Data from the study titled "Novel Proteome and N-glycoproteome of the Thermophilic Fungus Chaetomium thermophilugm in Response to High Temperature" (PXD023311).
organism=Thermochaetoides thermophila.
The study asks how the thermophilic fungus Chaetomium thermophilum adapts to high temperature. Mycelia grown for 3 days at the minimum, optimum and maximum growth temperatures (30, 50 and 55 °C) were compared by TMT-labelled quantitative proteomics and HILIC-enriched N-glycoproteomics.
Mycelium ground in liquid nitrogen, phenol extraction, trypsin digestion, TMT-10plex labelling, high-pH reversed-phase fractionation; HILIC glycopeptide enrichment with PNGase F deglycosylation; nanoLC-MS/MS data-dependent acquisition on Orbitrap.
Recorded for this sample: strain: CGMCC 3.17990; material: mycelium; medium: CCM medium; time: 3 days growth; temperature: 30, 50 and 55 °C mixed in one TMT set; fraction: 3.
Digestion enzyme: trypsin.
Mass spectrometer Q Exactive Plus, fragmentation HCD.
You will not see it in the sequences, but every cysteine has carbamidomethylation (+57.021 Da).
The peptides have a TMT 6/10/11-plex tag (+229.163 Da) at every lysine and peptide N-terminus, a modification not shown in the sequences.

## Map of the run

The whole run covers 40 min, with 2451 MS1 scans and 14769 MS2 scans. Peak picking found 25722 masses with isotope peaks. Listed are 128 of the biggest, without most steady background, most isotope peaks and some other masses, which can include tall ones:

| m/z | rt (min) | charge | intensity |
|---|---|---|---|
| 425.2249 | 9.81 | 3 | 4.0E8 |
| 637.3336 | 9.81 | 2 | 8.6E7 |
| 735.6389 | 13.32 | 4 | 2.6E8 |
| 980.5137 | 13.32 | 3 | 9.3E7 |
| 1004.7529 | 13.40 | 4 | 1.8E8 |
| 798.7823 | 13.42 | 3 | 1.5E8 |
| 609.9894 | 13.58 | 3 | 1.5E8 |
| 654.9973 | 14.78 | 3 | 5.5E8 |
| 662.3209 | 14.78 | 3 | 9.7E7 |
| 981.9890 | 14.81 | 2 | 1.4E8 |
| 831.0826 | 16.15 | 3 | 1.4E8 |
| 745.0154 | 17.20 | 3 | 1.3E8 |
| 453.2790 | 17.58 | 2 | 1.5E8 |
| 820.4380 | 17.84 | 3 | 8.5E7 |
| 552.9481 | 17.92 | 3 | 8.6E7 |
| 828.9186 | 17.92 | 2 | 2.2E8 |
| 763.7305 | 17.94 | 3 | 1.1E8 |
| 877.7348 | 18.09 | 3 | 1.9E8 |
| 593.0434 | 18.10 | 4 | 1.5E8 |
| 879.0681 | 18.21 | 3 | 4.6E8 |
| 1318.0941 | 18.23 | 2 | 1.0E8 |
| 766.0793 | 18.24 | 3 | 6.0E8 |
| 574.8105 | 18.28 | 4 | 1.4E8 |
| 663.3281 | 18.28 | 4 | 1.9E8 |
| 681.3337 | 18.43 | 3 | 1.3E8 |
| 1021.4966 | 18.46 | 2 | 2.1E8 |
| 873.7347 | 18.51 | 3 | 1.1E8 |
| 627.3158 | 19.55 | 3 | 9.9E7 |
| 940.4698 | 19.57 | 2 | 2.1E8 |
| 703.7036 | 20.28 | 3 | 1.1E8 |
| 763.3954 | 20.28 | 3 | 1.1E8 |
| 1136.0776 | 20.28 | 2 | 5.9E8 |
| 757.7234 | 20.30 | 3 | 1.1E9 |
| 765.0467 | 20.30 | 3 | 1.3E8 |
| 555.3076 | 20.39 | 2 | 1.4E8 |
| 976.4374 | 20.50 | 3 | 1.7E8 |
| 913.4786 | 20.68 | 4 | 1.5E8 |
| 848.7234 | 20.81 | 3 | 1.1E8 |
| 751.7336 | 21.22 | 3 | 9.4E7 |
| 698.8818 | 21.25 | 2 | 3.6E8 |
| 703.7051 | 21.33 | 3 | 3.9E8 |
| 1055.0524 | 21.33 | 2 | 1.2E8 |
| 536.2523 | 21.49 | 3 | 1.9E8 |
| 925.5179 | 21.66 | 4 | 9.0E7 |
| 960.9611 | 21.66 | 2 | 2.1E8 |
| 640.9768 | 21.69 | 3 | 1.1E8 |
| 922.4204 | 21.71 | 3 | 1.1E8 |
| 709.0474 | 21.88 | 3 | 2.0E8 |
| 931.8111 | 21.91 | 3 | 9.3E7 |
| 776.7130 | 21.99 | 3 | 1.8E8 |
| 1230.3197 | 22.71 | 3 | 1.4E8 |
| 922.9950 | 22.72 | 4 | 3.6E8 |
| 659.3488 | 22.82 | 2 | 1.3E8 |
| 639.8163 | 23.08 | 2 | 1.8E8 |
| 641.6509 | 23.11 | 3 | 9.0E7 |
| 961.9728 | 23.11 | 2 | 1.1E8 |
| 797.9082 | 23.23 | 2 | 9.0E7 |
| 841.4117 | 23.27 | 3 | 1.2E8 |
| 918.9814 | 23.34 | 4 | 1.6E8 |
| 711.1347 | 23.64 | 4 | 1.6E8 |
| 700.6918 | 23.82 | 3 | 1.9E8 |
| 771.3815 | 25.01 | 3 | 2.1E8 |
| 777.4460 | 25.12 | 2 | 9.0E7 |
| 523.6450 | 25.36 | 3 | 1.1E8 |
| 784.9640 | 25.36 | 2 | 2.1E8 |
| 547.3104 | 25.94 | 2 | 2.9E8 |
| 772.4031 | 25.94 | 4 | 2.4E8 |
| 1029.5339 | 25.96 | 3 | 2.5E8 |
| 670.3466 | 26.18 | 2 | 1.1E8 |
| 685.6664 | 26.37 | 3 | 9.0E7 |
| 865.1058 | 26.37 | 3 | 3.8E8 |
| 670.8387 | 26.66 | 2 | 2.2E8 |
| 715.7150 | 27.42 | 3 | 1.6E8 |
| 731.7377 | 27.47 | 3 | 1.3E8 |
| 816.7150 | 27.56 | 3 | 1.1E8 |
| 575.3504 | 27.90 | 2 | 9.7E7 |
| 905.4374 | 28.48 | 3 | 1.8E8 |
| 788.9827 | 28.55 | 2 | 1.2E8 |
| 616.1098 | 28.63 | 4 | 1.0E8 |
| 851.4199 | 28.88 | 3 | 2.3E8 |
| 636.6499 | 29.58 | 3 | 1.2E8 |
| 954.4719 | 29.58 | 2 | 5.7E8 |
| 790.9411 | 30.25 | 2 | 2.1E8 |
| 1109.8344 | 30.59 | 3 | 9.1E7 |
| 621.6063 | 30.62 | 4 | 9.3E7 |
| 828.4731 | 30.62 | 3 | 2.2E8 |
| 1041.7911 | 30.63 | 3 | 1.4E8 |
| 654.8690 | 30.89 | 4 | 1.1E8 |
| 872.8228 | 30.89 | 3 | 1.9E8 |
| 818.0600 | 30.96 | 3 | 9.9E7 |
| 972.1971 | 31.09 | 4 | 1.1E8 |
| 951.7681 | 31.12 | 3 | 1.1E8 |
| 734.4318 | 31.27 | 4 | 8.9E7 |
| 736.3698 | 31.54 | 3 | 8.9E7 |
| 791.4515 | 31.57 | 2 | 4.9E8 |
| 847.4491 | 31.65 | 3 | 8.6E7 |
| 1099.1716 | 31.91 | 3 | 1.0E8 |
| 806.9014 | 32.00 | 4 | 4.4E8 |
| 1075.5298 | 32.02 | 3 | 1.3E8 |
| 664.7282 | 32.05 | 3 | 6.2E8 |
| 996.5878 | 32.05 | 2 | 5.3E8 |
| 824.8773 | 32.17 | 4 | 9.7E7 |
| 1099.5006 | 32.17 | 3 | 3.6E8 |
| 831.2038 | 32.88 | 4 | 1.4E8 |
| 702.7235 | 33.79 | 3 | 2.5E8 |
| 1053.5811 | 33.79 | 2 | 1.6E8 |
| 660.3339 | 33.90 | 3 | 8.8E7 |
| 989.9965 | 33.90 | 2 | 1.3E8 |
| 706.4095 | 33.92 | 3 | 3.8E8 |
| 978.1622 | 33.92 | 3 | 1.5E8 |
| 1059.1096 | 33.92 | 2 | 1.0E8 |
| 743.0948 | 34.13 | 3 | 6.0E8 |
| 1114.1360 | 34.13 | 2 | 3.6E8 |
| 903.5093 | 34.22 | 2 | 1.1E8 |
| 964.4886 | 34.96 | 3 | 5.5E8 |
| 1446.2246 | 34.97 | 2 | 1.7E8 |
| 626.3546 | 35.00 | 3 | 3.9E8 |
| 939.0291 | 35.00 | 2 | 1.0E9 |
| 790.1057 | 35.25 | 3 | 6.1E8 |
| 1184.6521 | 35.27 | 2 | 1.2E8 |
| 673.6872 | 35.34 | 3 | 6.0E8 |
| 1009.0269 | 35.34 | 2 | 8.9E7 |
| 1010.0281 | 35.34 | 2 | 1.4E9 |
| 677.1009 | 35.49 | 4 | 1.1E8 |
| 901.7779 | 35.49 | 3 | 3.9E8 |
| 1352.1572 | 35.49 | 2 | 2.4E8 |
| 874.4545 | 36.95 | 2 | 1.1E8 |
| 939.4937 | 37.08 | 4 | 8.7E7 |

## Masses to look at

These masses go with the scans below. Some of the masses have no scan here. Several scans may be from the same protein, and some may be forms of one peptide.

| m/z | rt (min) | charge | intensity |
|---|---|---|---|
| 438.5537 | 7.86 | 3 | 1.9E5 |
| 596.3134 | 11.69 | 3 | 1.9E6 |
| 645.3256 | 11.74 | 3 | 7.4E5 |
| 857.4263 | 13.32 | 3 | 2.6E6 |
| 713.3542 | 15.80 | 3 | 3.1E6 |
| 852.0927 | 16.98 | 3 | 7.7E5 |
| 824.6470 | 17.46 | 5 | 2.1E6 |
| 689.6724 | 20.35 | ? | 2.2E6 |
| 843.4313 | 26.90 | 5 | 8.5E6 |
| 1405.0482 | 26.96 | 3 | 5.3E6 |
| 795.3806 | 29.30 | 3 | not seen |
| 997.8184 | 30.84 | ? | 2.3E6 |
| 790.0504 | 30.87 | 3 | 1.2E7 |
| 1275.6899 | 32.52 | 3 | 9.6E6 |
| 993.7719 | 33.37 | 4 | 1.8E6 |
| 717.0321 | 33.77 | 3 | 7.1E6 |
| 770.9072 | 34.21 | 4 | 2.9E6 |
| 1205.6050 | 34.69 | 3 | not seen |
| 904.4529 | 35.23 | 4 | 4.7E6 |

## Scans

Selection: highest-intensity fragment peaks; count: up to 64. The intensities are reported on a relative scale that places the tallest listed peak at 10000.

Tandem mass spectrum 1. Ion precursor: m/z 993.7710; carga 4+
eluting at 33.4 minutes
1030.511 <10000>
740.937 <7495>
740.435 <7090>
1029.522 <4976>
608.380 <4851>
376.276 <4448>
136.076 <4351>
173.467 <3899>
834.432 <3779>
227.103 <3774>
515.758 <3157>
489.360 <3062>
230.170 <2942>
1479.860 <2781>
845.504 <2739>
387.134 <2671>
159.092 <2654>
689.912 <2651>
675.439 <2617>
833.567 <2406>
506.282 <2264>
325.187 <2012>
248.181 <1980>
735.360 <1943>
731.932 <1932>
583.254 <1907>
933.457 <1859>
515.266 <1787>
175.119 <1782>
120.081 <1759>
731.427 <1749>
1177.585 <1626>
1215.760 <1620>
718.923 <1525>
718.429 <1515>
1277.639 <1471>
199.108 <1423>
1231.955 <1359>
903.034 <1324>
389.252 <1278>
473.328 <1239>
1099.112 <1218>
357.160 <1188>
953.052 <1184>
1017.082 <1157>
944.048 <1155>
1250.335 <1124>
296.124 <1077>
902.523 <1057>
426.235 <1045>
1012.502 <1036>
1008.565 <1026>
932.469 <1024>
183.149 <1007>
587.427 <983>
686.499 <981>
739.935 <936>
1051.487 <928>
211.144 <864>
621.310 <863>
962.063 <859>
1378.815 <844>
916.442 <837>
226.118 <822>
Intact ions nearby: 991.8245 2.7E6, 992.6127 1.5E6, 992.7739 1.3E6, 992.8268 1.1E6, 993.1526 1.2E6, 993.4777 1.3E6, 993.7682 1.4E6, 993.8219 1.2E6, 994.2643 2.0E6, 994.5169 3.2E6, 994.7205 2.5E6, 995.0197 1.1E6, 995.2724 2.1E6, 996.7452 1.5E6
Identified fragments:
* 120.081 = Imm-F
* 136.076 = Imm-Y
* 175.119 = y1
* 230.170 = whole tag
* 325.187 = internal-PLN
* 387.134 = internal-PEC
* 389.252 = y3
* 426.235 = internal-TPLN
* 587.427 = b1
* 608.380 = b7²⁺
* 686.499 = b2
* 689.912 = b8²⁺
* 731.427 = b9-H2O²⁺
* 731.932 = b9-H2O²⁺ 13C
* 740.435 = b9²⁺
* 740.937 = b9²⁺ 13C
* 833.567 = b3
* 845.504 = b11²⁺
* 902.523 = b12²⁺
* 944.048 = b13-H2O²⁺
* 953.052 = b13²⁺
* 1008.565 = b14-NH3²⁺
* 1017.082 = b14²⁺
* 1215.760 = b7
* 1378.815 = b8
* 1479.860 = b9
Sequence: KVFPGIDYTPLNTQYPECLTFPPSQNN(+0.98)ITR isolated at M+2
Match confidence: tentative, 40%
Could also be: KVFPGIDYTPLNTQYPECLTFPPSQNNITR isolated at M+3 (doubtful, 30%); KVFPGIDYTPLNTQYPECLTFPPSQN(+0.98)NITR isolated at M+2 (doubtful, 10%)
The 1 Da shift has two readings: isotope or deamidation.
From: glucan endo-1,3-beta-D-glucosidase (CTHT_0003990, G0RZS2, Chaetomium thermophilum), if the peptide is right

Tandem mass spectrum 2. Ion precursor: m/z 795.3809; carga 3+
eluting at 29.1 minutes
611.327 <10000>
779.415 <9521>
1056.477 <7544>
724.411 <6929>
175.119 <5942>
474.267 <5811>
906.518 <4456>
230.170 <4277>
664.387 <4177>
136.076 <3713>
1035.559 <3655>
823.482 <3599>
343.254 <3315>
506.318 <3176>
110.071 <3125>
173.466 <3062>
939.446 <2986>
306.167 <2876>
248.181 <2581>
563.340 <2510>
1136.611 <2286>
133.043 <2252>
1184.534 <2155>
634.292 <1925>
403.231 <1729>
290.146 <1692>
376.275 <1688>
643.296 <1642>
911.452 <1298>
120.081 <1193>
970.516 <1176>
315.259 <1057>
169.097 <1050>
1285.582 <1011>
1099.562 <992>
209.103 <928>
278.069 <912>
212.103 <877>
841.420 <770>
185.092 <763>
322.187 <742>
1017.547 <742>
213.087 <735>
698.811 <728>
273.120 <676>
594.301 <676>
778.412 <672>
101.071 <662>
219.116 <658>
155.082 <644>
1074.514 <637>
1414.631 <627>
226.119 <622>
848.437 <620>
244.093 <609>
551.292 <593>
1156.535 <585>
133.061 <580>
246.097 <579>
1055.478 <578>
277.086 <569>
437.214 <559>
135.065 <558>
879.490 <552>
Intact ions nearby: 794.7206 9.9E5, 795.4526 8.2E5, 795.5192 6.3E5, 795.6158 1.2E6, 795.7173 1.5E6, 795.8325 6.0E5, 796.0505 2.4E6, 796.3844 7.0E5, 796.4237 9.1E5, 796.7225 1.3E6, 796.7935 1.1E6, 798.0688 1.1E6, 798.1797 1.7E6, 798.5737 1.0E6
Identified fragments:
* 101.071 = Imm-Q
* 110.071 = Imm-H
* 133.043 = Imm-C(cam)
* 136.076 = Imm-Y
* 175.119 = y1
* 209.103 = internal-HA
* 230.170 = whole tag
* 244.093 = internal-N(+0.98)Q
* 273.120 = y2-NH3
* 277.086 = internal-EM(+15.99)
* 290.146 = y2
* 306.167 = y5²⁺
* 315.259 = a1
* 322.187 = internal-IHA
* 343.254 = b1
* 403.231 = y3
* 437.214 = internal-HAID
* 474.267 = y4
* 506.318 = b2
* 563.340 = b3
* 594.301 = y5-NH3
* 611.327 = y5
* 664.387 = b4
* 724.411 = y6
* 779.415 = b5
* 823.482 = y7
* 906.518 = y8-CH4SO
* 911.452 = a6
* 939.446 = b6
* 970.516 = y8
* 1035.559 = y9-CH4SO
* 1099.562 = y9
* 1136.611 = y10-CH4SO
Sequence: LYGTDCN(+0.98)QTEM(+15.99)VIHAIDR isolated at M+2
Match confidence: tentative, 45%
Could also be: LYGTDCNQTEM(+15.99)VIHAIDR isolated at M+3 (doubtful, 20%); LYGTDCNQ(+0.98)TEM(+15.99)VIHAIDR isolated at M+2 (doubtful, 20%)
The 1 Da shift has two readings: isotope or deamidation.
From: glucan endo-1,3-beta-D-glucosidase (CTHT_0003990, G0RZS2, Chaetomium thermophilum)

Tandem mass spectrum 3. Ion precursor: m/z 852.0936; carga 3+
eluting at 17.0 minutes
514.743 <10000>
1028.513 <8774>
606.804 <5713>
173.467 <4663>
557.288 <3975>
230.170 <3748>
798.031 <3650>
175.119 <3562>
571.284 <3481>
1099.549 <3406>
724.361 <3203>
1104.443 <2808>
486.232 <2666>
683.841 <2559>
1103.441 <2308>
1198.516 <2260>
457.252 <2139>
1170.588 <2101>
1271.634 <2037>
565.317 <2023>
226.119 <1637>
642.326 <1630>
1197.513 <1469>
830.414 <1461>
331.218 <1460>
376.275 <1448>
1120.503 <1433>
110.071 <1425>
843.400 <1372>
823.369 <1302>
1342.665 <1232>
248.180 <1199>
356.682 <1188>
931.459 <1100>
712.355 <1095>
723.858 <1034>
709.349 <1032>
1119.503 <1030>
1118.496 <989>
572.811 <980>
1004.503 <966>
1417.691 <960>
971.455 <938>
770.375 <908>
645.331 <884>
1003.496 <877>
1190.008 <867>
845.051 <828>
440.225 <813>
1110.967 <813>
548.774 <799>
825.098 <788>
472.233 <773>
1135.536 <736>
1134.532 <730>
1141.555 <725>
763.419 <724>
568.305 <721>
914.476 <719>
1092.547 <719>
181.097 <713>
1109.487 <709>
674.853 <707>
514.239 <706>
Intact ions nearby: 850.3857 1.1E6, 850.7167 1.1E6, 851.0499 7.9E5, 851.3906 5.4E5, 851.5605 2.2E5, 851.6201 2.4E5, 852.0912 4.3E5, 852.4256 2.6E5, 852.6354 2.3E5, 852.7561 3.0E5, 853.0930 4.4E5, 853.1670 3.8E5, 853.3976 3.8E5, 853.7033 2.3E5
Identified fragments:
* 110.071 = Imm-H
* 175.119 = y1
* 230.170 = whole tag
* 356.682 = b5²⁺
* 440.225 = y4-NH3
* 457.252 = y4
* 486.232 = b7²⁺
* 514.743 = b8²⁺
* 568.305 = b3
* 571.284 = b9²⁺
* 606.804 = b10²⁺
* 642.326 = b11²⁺
* 645.331 = y6
* 683.841 = b12-H2O²⁺
* 712.355 = b5
* 830.414 = y8
* 843.400 = b6
* 931.459 = y9
* 971.455 = b7
* 1028.513 = y10
* 1099.549 = y11
* 1141.555 = b9
* 1170.588 = y12
* 1271.634 = y13
* 1342.665 = y14
Sequence: NSHGSMQGLAATAAPTGQSTPGQR
Match confidence: confident, 99%
Could also be: n/a
From: glucan endo-1,3-beta-D-glucosidase (CTHT_0003990, G0RZS2, Chaetomium thermophilum)

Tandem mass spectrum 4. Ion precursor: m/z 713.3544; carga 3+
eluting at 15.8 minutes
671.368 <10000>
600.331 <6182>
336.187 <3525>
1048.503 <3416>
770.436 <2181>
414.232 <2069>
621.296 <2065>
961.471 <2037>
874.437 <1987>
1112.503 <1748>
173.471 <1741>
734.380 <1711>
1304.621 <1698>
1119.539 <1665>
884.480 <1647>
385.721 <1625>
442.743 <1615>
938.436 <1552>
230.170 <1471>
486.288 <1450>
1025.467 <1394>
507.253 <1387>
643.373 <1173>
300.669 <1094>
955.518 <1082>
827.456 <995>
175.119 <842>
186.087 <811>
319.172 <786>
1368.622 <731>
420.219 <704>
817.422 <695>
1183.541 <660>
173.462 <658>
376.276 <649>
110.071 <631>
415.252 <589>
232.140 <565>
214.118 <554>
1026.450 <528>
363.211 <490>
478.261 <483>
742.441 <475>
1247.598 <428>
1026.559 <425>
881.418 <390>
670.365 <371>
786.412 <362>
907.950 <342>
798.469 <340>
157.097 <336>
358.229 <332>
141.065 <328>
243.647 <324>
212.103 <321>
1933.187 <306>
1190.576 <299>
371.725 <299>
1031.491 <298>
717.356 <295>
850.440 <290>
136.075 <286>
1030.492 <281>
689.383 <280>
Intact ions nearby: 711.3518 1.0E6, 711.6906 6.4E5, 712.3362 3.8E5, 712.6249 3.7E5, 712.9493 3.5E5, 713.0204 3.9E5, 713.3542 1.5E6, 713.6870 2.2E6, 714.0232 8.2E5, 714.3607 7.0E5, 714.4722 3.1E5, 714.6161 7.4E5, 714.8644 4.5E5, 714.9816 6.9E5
Identified fragments:
* 157.097 = internal-VG
* 175.119 = y1
* 186.087 = internal-AN
* 214.118 = internal-VGG
* 230.170 = whole tag
* 232.140 = y2
* 319.172 = y3
* 358.229 = b2
* 415.252 = b3
* 420.219 = y4
* 486.288 = b4
* 507.253 = y5
* 600.331 = b5
* 621.296 = y6
* 643.373 = a6
* 671.368 = b6
* 717.356 = y7-NH3
* 734.380 = y7
* 742.441 = a7
* 770.436 = b7
* 817.422 = y8-CH4SO
* 827.456 = b8
* 874.437 = y9-CH4SO
* 881.418 = y8
* 884.480 = b9
* 938.436 = y9
* 955.518 = b10
* 961.471 = y10-CH4SO
* 1025.467 = y10
* 1026.559 = b11
* 1048.503 = y11-CH4SO
* 1112.503 = y11
* 1119.539 = y12-CH4SO
* 1183.541 = y12
* 1190.576 = y13-CH4SO
* 1247.598 = y14-CH4SO
* 1304.621 = y15-CH4SO
* 1368.622 = y15
Sequence: GAGANAVGGAASSGM(+15.99)LNSTSGR
Match confidence: confident, 99%
Could also be: n/a
From: glucan endo-1,3-beta-D-glucosidase (CTHT_0003990, G0RZS2, Chaetomium thermophilum)

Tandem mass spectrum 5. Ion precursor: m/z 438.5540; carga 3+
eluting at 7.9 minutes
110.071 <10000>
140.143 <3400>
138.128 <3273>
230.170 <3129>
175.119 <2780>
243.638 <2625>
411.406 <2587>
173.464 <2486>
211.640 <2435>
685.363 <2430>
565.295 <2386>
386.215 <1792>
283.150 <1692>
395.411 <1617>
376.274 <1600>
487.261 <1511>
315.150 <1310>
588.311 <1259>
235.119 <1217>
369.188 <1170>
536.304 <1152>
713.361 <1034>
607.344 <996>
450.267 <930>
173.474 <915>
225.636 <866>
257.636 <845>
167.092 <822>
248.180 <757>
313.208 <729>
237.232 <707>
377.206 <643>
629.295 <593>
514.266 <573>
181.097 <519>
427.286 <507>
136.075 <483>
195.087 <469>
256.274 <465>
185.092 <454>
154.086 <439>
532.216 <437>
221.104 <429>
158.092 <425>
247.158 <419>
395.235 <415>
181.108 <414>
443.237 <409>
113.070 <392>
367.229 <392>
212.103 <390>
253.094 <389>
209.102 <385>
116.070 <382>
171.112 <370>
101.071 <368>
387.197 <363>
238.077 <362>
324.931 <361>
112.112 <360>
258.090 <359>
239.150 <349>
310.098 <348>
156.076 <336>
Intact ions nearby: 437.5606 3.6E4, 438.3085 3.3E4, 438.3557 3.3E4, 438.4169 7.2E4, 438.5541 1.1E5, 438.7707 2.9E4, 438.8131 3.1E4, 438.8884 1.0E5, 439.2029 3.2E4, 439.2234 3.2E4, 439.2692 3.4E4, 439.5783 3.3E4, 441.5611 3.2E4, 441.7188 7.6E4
Identified fragments:
* 110.071 = Imm-H
* 158.092 = y1-NH3
* 175.119 = y1
* 230.170 = whole tag
* 257.636 = b2²⁺
* 315.150 = b3²⁺
* 369.188 = y3-NH3
* 377.206 = b1
* 386.215 = y3
* 450.267 = b2-CH4SO
* 487.261 = y4
* 514.266 = b2
* 565.295 = b3-CH4SO
* 588.311 = y5
* 629.295 = b3
* 685.363 = y6
Sequence: M(+15.99)HDPTTPNR
Match confidence: confident, 99%
Could also be: n/a
From: peptide-methionine (S)-S-oxide reductase (CTHT_0074160, G0SI17, Chaetomium thermophilum)

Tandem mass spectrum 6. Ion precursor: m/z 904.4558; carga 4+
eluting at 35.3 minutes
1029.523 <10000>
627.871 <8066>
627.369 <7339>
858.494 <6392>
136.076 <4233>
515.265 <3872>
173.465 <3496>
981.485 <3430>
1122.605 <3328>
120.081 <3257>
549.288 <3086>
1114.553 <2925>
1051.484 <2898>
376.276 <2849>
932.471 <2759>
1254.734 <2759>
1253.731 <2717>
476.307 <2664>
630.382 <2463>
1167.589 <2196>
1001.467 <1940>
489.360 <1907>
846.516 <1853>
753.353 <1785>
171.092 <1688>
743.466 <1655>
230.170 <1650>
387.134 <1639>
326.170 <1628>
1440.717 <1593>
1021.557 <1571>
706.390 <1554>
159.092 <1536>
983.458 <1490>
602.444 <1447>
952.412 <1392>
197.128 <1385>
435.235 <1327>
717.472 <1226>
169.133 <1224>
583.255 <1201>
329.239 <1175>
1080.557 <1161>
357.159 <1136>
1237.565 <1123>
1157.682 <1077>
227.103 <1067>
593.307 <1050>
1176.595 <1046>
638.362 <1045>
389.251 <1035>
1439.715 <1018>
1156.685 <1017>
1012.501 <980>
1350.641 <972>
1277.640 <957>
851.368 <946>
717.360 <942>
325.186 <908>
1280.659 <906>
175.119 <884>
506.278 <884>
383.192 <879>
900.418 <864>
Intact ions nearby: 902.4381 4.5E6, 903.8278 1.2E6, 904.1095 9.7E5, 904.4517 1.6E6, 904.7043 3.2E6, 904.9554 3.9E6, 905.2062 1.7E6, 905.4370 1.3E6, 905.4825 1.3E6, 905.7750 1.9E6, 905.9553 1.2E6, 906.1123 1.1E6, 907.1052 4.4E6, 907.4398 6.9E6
Identified fragments:
* 120.081 = Imm-F
* 136.076 = Imm-Y
* 175.119 = y1
* 230.170 = whole tag
* 325.186 = internal-PLN
* 329.239 = b1
* 383.192 = internal-PGID
* 387.134 = internal-PEC
* 389.251 = y3
* 476.307 = b2
* 630.382 = b4
* 717.360 = internal-PLNTQY
* 743.466 = b5
* 858.494 = b6
* 1021.557 = b7
* 1122.605 = b8
Sequence: VFPGIDYTPLNTQYPECLTFPPSQNN(+0.98)ITR isolated at M+2
Match confidence: doubtful, 25%
Could also be: VFPGIDYTPLNTQYPECLTFPPSQNNITR isolated at M+3 (doubtful, 20%); VFPGIDYTPLN(+0.98)TQYPECLTFPPSQNNITR isolated at M+2 (doubtful, 20%); VFPGIDYTPLNTQYPECLTFPPSQN(+0.98)NITR isolated at M+2 (doubtful, 10%)
The 1 Da shift has two readings: isotope or deamidation.
From: glucan endo-1,3-beta-D-glucosidase (CTHT_0003990, G0RZS2, Chaetomium thermophilum), if the peptide is right

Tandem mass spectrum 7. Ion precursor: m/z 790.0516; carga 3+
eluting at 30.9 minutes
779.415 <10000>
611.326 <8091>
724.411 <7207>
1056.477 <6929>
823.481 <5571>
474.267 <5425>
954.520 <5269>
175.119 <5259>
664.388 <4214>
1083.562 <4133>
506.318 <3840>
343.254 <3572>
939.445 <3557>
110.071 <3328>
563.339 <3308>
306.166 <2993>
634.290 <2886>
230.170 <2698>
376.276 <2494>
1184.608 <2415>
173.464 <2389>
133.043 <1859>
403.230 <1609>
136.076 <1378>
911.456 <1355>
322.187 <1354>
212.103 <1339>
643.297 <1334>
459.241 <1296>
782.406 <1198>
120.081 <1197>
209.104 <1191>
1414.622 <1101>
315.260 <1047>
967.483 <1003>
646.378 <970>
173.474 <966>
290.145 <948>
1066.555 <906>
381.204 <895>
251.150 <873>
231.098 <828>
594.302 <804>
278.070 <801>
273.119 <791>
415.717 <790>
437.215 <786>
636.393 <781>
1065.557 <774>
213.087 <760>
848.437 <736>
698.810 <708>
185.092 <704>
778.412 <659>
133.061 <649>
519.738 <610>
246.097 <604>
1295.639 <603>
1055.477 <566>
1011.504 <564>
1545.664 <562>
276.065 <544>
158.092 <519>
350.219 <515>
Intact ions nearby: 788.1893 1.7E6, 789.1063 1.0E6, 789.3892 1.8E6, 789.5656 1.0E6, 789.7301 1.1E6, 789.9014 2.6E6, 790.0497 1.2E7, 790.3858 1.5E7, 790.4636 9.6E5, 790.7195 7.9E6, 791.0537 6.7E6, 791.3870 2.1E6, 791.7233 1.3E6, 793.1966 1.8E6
Identified fragments:
* 110.071 = Imm-H
* 133.043 = Imm-C(cam)
* 136.076 = Imm-Y
* 158.092 = y1-NH3
* 175.119 = y1
* 209.104 = internal-HA
* 213.087 = internal-TE-H2O
* 230.170 = whole tag
* 231.098 = internal-TE
* 251.150 = internal-IH
* 273.119 = y2-NH3
* 276.065 = internal-DC
* 290.145 = y2
* 306.166 = y5²⁺
* 315.260 = a1
* 322.187 = internal-IHA
* 343.254 = b1
* 350.219 = internal-VIH
* 403.230 = y3
* 437.215 = internal-HAID
* 474.267 = y4
* 506.318 = b2
* 563.339 = b3
* 594.302 = y5-NH3
* 611.326 = y5
* 636.393 = a4
* 646.378 = b4-H2O
* 664.388 = b4
* 724.411 = y6
* 779.415 = b5
* 823.481 = y7
* 911.456 = a6
* 939.445 = b6
* 954.520 = y8
* 1065.557 = y9-H2O
* 1066.555 = y9-H2O 13C
* 1083.562 = y9
* 1184.608 = y10
* 1295.639 = y11-NH3
Sequence: LYGTDCNQTEMVIHAIDR isolated at M+3
Match confidence: tentative, 50%
Could also be: LYGTDCN(+0.98)QTEMVIHAIDR isolated at M+2 (doubtful, 30%); LYGTDCNQ(+0.98)TEMVIHAIDR isolated at M+2 (doubtful, 15%)
The 1 Da shift has two readings: isotope or deamidation.
From: glucan endo-1,3-beta-D-glucosidase (CTHT_0003990, G0RZS2, Chaetomium thermophilum)

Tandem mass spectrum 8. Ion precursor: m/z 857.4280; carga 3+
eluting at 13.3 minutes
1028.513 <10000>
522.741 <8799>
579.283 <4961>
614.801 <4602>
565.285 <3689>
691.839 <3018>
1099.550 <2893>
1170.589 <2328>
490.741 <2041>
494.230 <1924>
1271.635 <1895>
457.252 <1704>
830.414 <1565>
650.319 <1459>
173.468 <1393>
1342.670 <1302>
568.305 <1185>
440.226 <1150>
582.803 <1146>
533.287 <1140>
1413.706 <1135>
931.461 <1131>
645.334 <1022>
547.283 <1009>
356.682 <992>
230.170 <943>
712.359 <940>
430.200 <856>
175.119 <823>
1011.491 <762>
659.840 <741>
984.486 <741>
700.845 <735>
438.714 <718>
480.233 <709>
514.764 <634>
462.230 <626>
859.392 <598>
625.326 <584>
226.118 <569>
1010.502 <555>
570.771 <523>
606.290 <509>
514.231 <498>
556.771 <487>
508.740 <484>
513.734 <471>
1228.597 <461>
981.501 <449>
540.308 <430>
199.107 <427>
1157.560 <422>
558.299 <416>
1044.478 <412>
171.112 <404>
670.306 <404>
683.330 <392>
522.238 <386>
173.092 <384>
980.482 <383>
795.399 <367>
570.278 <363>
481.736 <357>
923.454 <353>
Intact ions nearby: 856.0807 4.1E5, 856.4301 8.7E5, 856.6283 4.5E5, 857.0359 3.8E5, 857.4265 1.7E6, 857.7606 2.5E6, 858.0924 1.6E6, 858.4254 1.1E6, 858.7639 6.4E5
Against scan 3, this peptide measures about 16.00 Da heavier. Shared peaks include that scan's y6, y8, y9, y10, y11, y12, y13 and y14. Shifted by that mass, divided by the ion's charge: scan 3's b6 to 859.392, b7²⁺ to 494.230, b8²⁺ to 522.741, b9 to 1157.560, b9²⁺ to 579.283.
Identified fragments:
* 171.112 = internal-GL
* 173.092 = internal-AT
* 175.119 = y1
* 199.107 = internal-PT
* 230.170 = whole tag
* 356.682 = b5²⁺
* 430.200 = b6²⁺
* 440.226 = y4-NH3
* 457.252 = y4
* 494.230 = b7²⁺
* 513.734 = b8-H2O²⁺
* 514.231 = b8-NH3²⁺
* 514.764 = y10²⁺
* 522.741 = b8²⁺
* 540.308 = a3
* 558.299 = y5
* 568.305 = b3
* 570.278 = b9-H2O²⁺
* 570.771 = b9-NH3²⁺
* 579.283 = b9²⁺
* 606.290 = b10-NH3²⁺
* 614.801 = b10²⁺
* 625.326 = b4
* 645.334 = y6
* 650.319 = b11²⁺
* 691.839 = b12-H2O²⁺
* 700.845 = b12²⁺
* 712.359 = b5
* 795.399 = b6-CH4SO
* 830.414 = y8
* 859.392 = b6
* 923.454 = b7-CH4SO
* 931.461 = y9
* 980.482 = b8-CH4SO
* 1010.502 = y10-H2O
* 1011.491 = y10-NH3
* 1028.513 = y10
* 1044.478 = b8
* 1099.550 = y11
* 1157.560 = b9
* 1170.589 = y12
* 1228.597 = b10
* 1271.635 = y13
* 1342.670 = y14
* 1413.706 = y15
Sequence: NSHGSM(+15.99)QGLAATAAPTGQSTPGQR
Match confidence: confident, 99%
Could also be: n/a
From: glucan endo-1,3-beta-D-glucosidase (CTHT_0003990, G0RZS2, Chaetomium thermophilum)

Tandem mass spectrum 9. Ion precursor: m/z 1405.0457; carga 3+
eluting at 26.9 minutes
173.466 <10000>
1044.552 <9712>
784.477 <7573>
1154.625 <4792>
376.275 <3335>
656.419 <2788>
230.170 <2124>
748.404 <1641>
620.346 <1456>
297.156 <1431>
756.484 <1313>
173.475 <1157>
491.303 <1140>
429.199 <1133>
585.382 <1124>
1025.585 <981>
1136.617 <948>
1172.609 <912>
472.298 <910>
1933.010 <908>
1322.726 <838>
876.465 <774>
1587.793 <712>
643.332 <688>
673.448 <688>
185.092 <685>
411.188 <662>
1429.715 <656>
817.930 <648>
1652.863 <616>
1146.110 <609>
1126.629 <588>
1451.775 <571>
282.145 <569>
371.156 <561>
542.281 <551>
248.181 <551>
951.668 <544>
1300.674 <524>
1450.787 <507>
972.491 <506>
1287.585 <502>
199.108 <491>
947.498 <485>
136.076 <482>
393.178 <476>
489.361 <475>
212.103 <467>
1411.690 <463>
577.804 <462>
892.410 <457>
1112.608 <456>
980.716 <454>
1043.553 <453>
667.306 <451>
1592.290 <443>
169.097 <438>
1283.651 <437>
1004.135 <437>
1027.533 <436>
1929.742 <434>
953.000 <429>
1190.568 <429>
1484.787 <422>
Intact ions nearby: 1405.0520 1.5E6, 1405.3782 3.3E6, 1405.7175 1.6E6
Identified fragments:
* 169.097 = internal-PA
* 199.108 = internal-TP
* 230.170 = whole tag
* 297.156 = internal-AQP
* 371.156 = internal-PGSE
* 376.275 = y1
* 429.199 = internal-PTTE
* 472.298 = b2
* 491.303 = y2
* 542.281 = internal-PTTEI
* 577.804 = y8-H2O²⁺
* 585.382 = b3
* 620.346 = y3
* 643.332 = internal-PTTEIT
* 656.419 = b4
* 748.404 = y4
* 756.484 = a5
* 784.477 = b5
* 876.465 = y5
* 947.498 = y6
* 1025.585 = b8
* 1027.533 = y7-NH3
* 1044.552 = y7
* 1126.629 = a9
* 1136.617 = b9-H2O
* 1154.625 = b9
* 1172.609 = y8
* 1283.651 = y9-NH3
* 1300.674 = y9
* 1322.726 = b11
* 1411.690 = y10-H2O
* 1429.715 = y10
* 1450.787 = b12
* 1587.793 = y12
* 1652.863 = b14
Sequence: LELAQPGSEPAQTTPTTEITTTQSAEQQPAQQEDK isolated at M+1
Match confidence: fairly confident, 95%
Could also be: n/a
From: Uncharacterized protein (CTHT_0021640, G0S3L0, Chaetomium thermophilum)

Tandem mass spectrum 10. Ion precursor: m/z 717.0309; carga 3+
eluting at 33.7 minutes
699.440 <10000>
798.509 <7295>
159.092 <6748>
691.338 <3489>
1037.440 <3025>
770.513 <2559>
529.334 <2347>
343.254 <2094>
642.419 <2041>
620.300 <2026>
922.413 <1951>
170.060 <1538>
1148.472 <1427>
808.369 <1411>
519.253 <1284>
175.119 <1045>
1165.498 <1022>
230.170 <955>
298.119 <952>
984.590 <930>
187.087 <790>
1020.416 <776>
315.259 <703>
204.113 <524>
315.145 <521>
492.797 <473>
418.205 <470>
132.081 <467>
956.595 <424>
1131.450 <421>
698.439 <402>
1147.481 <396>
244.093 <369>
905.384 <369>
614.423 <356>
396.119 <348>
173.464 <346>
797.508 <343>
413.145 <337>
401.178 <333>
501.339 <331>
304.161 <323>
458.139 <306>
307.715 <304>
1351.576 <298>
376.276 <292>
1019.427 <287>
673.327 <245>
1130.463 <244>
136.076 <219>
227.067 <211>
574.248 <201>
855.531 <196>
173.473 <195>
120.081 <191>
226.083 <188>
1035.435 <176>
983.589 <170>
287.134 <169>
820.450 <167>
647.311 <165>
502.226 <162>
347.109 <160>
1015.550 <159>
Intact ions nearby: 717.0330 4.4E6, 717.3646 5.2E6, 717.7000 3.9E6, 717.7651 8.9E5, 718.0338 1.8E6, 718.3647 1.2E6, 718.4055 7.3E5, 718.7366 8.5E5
Identified fragments:
* 159.092 = Imm-W
* 175.119 = y1
* 230.170 = whole tag
* 244.093 = internal-QD
* 287.134 = y2-NH3
* 304.161 = y2
* 315.145 = internal-WQ
* 315.259 = a1
* 343.254 = b1
* 401.178 = y3-NH3
* 418.205 = y3
* 501.339 = a2
* 502.226 = y4-NH3
* 519.253 = y4
* 529.334 = b2
* 614.423 = a3
* 620.300 = y5
* 642.419 = b3
* 673.327 = y6-H2O
* 691.338 = y6
* 699.440 = b4
* 770.513 = a5
* 798.509 = b5
* 956.595 = a6
* 984.590 = b6
* 1035.435 = y9
Sequence: IWLGVWQDNN(+0.98)ATTNER isolated at M+2
Match confidence: leaning, 75%
Could also be: IWLGVWQDN(+0.98)NATTNER isolated at M+2 (doubtful, 10%)
From: glucan endo-1,3-beta-D-glucosidase (CTHT_0003990, G0RZS2, Chaetomium thermophilum)

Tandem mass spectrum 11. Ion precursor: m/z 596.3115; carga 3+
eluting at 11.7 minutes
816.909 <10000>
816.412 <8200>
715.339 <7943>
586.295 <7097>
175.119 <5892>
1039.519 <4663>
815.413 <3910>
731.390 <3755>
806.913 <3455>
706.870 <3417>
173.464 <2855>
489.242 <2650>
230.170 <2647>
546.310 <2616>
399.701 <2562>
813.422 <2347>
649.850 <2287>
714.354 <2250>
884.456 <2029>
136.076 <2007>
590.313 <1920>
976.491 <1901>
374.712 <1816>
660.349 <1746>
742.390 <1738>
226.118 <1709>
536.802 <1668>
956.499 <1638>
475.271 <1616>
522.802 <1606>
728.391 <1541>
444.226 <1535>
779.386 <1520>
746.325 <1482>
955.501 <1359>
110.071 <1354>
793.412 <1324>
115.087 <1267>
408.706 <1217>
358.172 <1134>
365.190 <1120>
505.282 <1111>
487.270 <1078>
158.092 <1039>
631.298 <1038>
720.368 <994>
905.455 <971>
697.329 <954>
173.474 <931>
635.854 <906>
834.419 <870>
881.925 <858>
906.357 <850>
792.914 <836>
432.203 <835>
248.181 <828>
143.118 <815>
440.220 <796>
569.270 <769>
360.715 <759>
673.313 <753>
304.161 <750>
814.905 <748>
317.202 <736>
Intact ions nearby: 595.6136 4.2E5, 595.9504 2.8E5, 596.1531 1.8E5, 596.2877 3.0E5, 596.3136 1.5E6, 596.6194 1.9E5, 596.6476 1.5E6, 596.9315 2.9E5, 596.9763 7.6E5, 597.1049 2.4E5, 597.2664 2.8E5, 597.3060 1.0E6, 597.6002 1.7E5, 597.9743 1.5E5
Identified fragments:
* 158.092 = y1-NH3
* 175.119 = y1
* 230.170 = whole tag
* 304.161 = y2
* 317.202 = b1
* 358.172 = y6²⁺
* 374.712 = b5²⁺
* 487.270 = b7²⁺
* 489.242 = y4
* 505.282 = b3
* 536.802 = b8²⁺
* 590.313 = parent-H2O³⁺
* 649.850 = b10²⁺
* 697.329 = y6-H2O
* 706.870 = b11²⁺
* 715.339 = y6
* 731.390 = b5-NH3
* 742.390 = b12²⁺
* 806.913 = b13²⁺
* 956.499 = b7-NH3
* 1039.519 = y9
Sequence: STSSRPQVPENAER
Match confidence: confident, 98%
Could also be: n/a
From: peptide-methionine (S)-S-oxide reductase (CTHT_0074160, G0SI17, Chaetomium thermophilum)

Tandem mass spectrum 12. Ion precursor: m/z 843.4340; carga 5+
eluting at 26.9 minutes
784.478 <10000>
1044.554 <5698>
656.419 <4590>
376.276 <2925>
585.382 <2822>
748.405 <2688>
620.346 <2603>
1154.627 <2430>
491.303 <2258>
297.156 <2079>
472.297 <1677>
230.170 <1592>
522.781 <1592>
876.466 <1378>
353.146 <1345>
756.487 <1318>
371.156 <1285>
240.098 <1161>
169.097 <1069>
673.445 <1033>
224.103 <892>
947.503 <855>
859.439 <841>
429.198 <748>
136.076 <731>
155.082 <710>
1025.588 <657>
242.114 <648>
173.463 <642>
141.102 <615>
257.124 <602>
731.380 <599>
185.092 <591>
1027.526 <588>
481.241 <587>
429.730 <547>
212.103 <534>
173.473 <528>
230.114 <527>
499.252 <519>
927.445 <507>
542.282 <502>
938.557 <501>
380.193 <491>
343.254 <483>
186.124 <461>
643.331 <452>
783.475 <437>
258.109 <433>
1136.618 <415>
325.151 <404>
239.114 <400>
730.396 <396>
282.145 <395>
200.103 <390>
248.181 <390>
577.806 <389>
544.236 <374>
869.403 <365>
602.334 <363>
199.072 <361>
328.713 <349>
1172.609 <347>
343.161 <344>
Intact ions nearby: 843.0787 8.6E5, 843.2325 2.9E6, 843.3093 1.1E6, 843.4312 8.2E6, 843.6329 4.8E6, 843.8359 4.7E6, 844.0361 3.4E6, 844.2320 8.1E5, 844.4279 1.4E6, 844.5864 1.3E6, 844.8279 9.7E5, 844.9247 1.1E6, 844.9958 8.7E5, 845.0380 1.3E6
Identified fragments:
* 141.102 = internal-PA-CO
* 155.082 = internal-PG
* 169.097 = internal-PA
* 200.103 = internal-AQ
* 212.103 = internal-QT-H2O
* 224.103 = internal-PGS-H2O
* 230.114 = internal-QT
* 230.170 = whole tag
* 240.098 = internal-EQ-H2O
* 242.114 = internal-PGS
* 257.124 = internal-QQ
* 258.109 = internal-EQ
* 297.156 = internal-AQP
* 343.254 = b1
* 371.156 = internal-PGSE
* 376.276 = y1
* 429.198 = internal-PTTE
* 429.730 = y5-H2O²⁺
* 472.297 = b2
* 491.303 = y2
* 499.252 = internal-PAQTT
* 522.781 = y7²⁺
* 542.282 = internal-PTTEI
* 577.806 = y8-H2O²⁺
* 585.382 = b3
* 602.334 = y3-H2O
* 620.346 = y3
* 643.331 = internal-PTTEIT
* 656.419 = b4
* 730.396 = y4-H2O
* 731.380 = y4-NH3
* 748.405 = y4
* 756.487 = a5
* 784.478 = b5
* 859.439 = y5-NH3
* 876.466 = y5
* 938.557 = b7
* 947.503 = y6
* 1025.588 = b8
* 1027.526 = y7-NH3
* 1044.554 = y7
* 1136.618 = b9-H2O
* 1154.627 = b9
* 1172.609 = y8
Sequence: LELAQPGSEPAQTTPTTEITTTQSAEQQPAQQEDK isolated at M+1
Match confidence: fairly confident, 85%
Could also be: n/a
From: Uncharacterized protein (CTHT_0021640, G0S3L0, Chaetomium thermophilum)

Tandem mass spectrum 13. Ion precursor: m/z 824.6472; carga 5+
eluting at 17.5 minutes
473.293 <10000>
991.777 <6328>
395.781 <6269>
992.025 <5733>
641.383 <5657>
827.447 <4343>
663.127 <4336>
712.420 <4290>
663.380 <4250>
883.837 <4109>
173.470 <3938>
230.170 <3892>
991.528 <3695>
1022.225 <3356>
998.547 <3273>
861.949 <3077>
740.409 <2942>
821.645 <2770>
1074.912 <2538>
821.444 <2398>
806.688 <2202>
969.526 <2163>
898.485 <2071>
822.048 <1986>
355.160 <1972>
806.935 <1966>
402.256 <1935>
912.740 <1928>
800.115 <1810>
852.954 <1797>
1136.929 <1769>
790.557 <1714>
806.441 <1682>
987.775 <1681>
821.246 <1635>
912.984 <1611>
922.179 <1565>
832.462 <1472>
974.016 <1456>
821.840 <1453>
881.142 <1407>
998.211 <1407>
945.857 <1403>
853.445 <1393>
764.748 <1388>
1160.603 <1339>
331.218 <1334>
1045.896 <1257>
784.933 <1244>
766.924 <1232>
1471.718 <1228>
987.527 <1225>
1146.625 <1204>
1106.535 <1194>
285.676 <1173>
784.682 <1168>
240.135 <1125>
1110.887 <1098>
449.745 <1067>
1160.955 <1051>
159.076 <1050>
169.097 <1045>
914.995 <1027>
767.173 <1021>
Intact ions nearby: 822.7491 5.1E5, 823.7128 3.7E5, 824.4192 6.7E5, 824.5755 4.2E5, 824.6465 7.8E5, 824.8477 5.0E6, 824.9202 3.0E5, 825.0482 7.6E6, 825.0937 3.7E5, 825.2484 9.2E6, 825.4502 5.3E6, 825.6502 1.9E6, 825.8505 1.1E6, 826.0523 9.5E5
Identified fragments:
* 159.076 = internal-AS
* 169.097 = internal-AP
* 230.170 = whole tag
* 240.135 = internal-AAP
* 331.218 = b1
* 395.781 = y3²⁺
* 402.256 = b2
* 473.293 = b3
* 641.383 = b5
* 712.420 = b6
* 740.409 = y10²⁺
* 764.748 = y15³⁺
* 790.557 = y3
* 821.246 = parent-NH3⁵⁺
* 821.444 = parent-NH3⁵⁺ 13C
* 821.645 = parent-NH3⁵⁺ 13C2
* 821.840 = parent-NH3⁵⁺ 13C3
* 853.445 = y12-NH3²⁺
* 861.949 = y12²⁺
* 883.837 = y16³⁺
* 922.179 = y17³⁺
* 945.857 = y18³⁺
* 969.526 = y19³⁺
* 998.547 = y20³⁺
* 1022.225 = y21³⁺
* 1045.896 = y22³⁺
* 1074.912 = y23³⁺
* 1146.625 = y15²⁺
Sequence: TAAPAANASAASAADKPKDQDASEESADGKK
Match confidence: confident, 99%
Could also be: n/a
From: Uncharacterized protein (CTHT_0021640, G0S3L0, Chaetomium thermophilum)

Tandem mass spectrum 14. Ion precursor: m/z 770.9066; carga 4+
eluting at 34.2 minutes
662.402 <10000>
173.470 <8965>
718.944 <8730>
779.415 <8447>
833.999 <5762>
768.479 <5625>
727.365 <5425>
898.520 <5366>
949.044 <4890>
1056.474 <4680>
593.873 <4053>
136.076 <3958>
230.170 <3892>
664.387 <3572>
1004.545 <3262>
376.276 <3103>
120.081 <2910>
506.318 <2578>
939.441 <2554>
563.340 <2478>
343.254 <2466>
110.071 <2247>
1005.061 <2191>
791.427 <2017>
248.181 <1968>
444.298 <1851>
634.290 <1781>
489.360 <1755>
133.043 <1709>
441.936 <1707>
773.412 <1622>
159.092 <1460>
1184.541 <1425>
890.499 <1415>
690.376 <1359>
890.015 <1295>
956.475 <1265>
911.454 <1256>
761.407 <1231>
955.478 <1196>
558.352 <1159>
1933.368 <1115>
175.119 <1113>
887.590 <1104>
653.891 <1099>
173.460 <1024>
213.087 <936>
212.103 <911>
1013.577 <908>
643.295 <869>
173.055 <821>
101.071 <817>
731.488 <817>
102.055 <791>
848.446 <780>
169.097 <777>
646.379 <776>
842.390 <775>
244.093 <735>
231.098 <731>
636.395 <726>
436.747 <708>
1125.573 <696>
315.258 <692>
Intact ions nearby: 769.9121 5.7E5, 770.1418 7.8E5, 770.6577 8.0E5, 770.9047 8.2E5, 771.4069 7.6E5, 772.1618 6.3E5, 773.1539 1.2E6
Identified fragments:
* 101.071 = Imm-Q
* 102.055 = Imm-E
* 110.071 = Imm-H
* 133.043 = Imm-C(cam)
* 136.076 = Imm-Y
* 213.087 = internal-TE-H2O
* 230.170 = whole tag
* 231.098 = internal-TE
* 315.258 = a1
* 343.254 = b1
* 376.276 = y1
* 441.936 = y9³⁺
* 444.298 = y5²⁺
* 489.360 = y2
* 506.318 = b2
* 558.352 = y7²⁺
* 563.340 = b3
* 593.873 = y8²⁺
* 636.395 = a4
* 646.379 = b4-H2O
* 653.891 = y9-NH3²⁺
* 662.402 = y9²⁺
* 664.387 = b4
* 718.944 = y10²⁺
* 731.488 = y4
* 761.407 = b5-H2O
* 768.479 = y11²⁺
* 779.415 = b5
* 833.999 = y12²⁺
* 887.590 = y5
* 890.015 = y13-NH3²⁺
* 898.520 = y13²⁺
* 911.454 = a6
* 939.441 = b6
* 949.044 = y14²⁺
Sequence: LYGTDCNQTEMVIHAIDRLELK isolated at M+3
Match confidence: doubtful, 35%
Could also be: LYGTDCN(+0.98)QTEMVIHAIDRLELK isolated at M+2 (doubtful, 30%); LYGTDCNQ(+0.98)TEMVIHAIDRLELK isolated at M+2 (doubtful, 30%)
The 1 Da shift has two readings: isotope or deamidation.
From: glucan endo-1,3-beta-D-glucosidase (CTHT_0003990, G0RZS2, Chaetomium thermophilum)

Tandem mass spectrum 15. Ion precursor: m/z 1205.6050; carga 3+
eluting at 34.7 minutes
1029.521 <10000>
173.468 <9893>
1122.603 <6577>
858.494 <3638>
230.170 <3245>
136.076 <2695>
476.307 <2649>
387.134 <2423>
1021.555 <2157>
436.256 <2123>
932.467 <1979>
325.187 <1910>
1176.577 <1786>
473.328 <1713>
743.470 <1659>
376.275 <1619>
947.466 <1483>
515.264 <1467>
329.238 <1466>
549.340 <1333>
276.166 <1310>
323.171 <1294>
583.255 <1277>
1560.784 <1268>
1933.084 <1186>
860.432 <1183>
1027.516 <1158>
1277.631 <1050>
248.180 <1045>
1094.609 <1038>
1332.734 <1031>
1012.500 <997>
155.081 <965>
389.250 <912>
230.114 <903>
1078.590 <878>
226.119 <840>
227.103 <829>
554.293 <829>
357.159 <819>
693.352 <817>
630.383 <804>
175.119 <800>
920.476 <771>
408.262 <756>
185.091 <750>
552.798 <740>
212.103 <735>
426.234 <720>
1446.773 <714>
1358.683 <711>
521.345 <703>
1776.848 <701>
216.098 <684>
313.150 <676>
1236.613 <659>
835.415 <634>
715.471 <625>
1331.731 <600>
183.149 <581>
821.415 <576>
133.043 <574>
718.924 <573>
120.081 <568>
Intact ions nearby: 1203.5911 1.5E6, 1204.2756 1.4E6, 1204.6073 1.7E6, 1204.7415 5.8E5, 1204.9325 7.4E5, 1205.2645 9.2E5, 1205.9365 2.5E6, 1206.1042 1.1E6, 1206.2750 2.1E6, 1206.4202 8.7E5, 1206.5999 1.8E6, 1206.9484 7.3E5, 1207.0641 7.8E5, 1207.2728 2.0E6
Identified fragments:
* 120.081 = Imm-F
* 133.043 = Imm-C(cam)
* 136.076 = Imm-Y
* 175.119 = y1
* 230.170 = whole tag
* 276.166 = y2
* 313.150 = internal-PSQ
* 325.187 = internal-PLN
* 329.238 = b1
* 387.134 = internal-PEC
* 389.250 = y3
* 426.234 = internal-TPLN
* 476.307 = b2
* 554.293 = internal-PLNTQ
* 630.383 = b4
* 715.471 = a5
* 743.470 = b5
* 858.494 = b6
* 1021.555 = b7
* 1027.516 = y9
* 1094.609 = a8
* 1122.603 = b8
* 1332.734 = b10
* 1446.773 = b11
Sequence: VFPGIDYTPLNTQYPECLTFPPSQNN(+0.98)ITR isolated at M+2
Match confidence: tentative, 55%
Could also be: VFPGIDYTPLNTQYPECLTFPPSQN(+0.98)NITR isolated at M+2 (doubtful, 20%); VFPGIDYTPLNTQYPECLTFPPSQ(+0.98)NNITR isolated at M+2 (doubtful, 10%)
From: glucan endo-1,3-beta-D-glucosidase (CTHT_0003990, G0RZS2, Chaetomium thermophilum)

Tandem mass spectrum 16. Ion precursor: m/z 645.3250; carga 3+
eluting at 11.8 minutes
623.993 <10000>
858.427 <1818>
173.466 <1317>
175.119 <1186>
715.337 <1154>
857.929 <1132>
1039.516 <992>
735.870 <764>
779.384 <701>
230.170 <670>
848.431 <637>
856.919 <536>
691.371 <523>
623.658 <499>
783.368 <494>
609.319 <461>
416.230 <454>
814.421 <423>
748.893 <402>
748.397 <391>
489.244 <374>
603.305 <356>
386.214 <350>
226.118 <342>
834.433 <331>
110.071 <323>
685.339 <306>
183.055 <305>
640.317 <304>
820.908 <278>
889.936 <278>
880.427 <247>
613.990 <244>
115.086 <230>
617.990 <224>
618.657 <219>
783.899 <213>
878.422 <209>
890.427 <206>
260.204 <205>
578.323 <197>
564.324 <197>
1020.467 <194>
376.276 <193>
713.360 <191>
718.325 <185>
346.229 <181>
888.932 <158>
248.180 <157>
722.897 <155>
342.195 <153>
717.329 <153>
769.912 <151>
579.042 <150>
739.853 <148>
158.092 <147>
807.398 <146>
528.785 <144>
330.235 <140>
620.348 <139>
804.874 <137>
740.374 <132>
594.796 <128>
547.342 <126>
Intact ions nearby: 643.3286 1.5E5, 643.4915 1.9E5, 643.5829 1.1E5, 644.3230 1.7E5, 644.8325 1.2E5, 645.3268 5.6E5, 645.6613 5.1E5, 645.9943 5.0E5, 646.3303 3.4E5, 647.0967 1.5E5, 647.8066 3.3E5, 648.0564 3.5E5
Against scan 11, the neutral mass is about 147.04 Da heavier. Shared peaks include scan 11's y1, y4, y6 and y9. Moved by the same mass, divided by the ion's charge: that scan's b13²⁺ to 880.427 (b14²⁺ here).
Identified fragments:
* 158.092 = y1-NH3
* 175.119 = y1
* 230.170 = whole tag
* 489.244 = y4
* 623.993 = parent-CH4SO³⁺
* 685.339 = y12²⁺
* 715.337 = y6
* 735.870 = y13²⁺
* 779.384 = y14²⁺
* 807.398 = b13-NH3²⁺
* 878.422 = b6-NH3
* 880.427 = b14²⁺
* 1039.516 = y9
Sequence: M(+15.99)STSSRPQVPENAER
Match confidence: confident, 99%
Could also be: n/a
From: peptide-methionine (S)-S-oxide reductase (CTHT_0074160, G0SI17, Chaetomium thermophilum)

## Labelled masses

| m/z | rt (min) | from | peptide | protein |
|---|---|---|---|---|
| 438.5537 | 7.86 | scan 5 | M(+15.99)HDPTTPNR | peptide-methionine (S)-S-oxide reductase (G0SI17) |
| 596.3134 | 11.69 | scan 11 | STSSRPQVPENAER | peptide-methionine (S)-S-oxide reductase (G0SI17) |
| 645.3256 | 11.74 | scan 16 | M(+15.99)STSSRPQVPENAER | peptide-methionine (S)-S-oxide reductase (G0SI17) |
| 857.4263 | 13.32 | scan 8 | NSHGSM(+15.99)QGLAATAAPTGQSTPGQR | glucan endo-1,3-beta-D-glucosidase (G0RZS2) |
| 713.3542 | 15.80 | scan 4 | GAGANAVGGAASSGM(+15.99)LNSTSGR | glucan endo-1,3-beta-D-glucosidase (G0RZS2) |
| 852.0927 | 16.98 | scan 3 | NSHGSMQGLAATAAPTGQSTPGQR | glucan endo-1,3-beta-D-glucosidase (G0RZS2) |
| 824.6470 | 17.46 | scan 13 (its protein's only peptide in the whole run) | TAAPAANASAASAADKPKDQDASEESADGKK | Uncharacterized protein (G0S3L0) (rests on one peptide) |
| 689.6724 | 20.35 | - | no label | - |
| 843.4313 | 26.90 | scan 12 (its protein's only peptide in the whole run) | LELAQPGSEPAQTTPTTEITTTQSAEQQPAQQEDK isolated at M+1 | Uncharacterized protein (G0S3L0) (rests on one peptide) |
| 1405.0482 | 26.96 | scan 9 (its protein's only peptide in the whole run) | LELAQPGSEPAQTTPTTEITTTQSAEQQPAQQEDK isolated at M+1 | Uncharacterized protein (G0S3L0) (rests on one peptide) |
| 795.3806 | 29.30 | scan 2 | LYGTDCN(+0.98)QTEM(+15.99)VIHAIDR isolated at M+2 (uncertain) | glucan endo-1,3-beta-D-glucosidase (G0RZS2) |
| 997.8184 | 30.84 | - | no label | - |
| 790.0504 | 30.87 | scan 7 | LYGTDCNQTEMVIHAIDR isolated at M+3 (uncertain) | glucan endo-1,3-beta-D-glucosidase (G0RZS2) |
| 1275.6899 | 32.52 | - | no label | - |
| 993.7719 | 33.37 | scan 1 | KVFPGIDYTPLNTQYPECLTFPPSQNN(+0.98)ITR isolated at M+2 (only a guess) | glucan endo-1,3-beta-D-glucosidase (G0RZS2), if the peptide is right |
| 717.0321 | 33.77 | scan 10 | IWLGVWQDNN(+0.98)ATTNER isolated at M+2 (uncertain) | glucan endo-1,3-beta-D-glucosidase (G0RZS2) |
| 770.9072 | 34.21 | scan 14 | LYGTDCNQTEMVIHAIDRLELK isolated at M+3 (uncertain) | glucan endo-1,3-beta-D-glucosidase (G0RZS2) |
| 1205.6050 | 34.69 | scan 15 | VFPGIDYTPLNTQYPECLTFPPSQNN(+0.98)ITR isolated at M+2 (uncertain) | glucan endo-1,3-beta-D-glucosidase (G0RZS2) |
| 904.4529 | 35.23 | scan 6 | VFPGIDYTPLNTQYPECLTFPPSQNN(+0.98)ITR isolated at M+2 (only a guess) | glucan endo-1,3-beta-D-glucosidase (G0RZS2), if the peptide is right |

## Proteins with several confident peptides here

- Scans 2, 3, 4, 7, 8, 10, 14 and 15: 6 peptides of glucan endo-1,3-beta-D-glucosidase (CTHT_0003990, G0RZS2, Chaetomium thermophilum). These scans cover residues 186-209, 264-285, 416-444, 458-479 and 484-499 of its 716 residues. Scans 1 and 6 may belong here too.
- Scans 5, 11 and 16: 3 peptides of peptide-methionine (S)-S-oxide reductase (CTHT_0074160, G0SI17, Chaetomium thermophilum). These scans cover residues 1-15 and 91-99 of its 182 residues.
- Scans 9, 12 and 13: 2 peptides of Uncharacterized protein (CTHT_0021640, G0S3L0, Chaetomium thermophilum). These scans cover residues 12-77 of its 168 residues.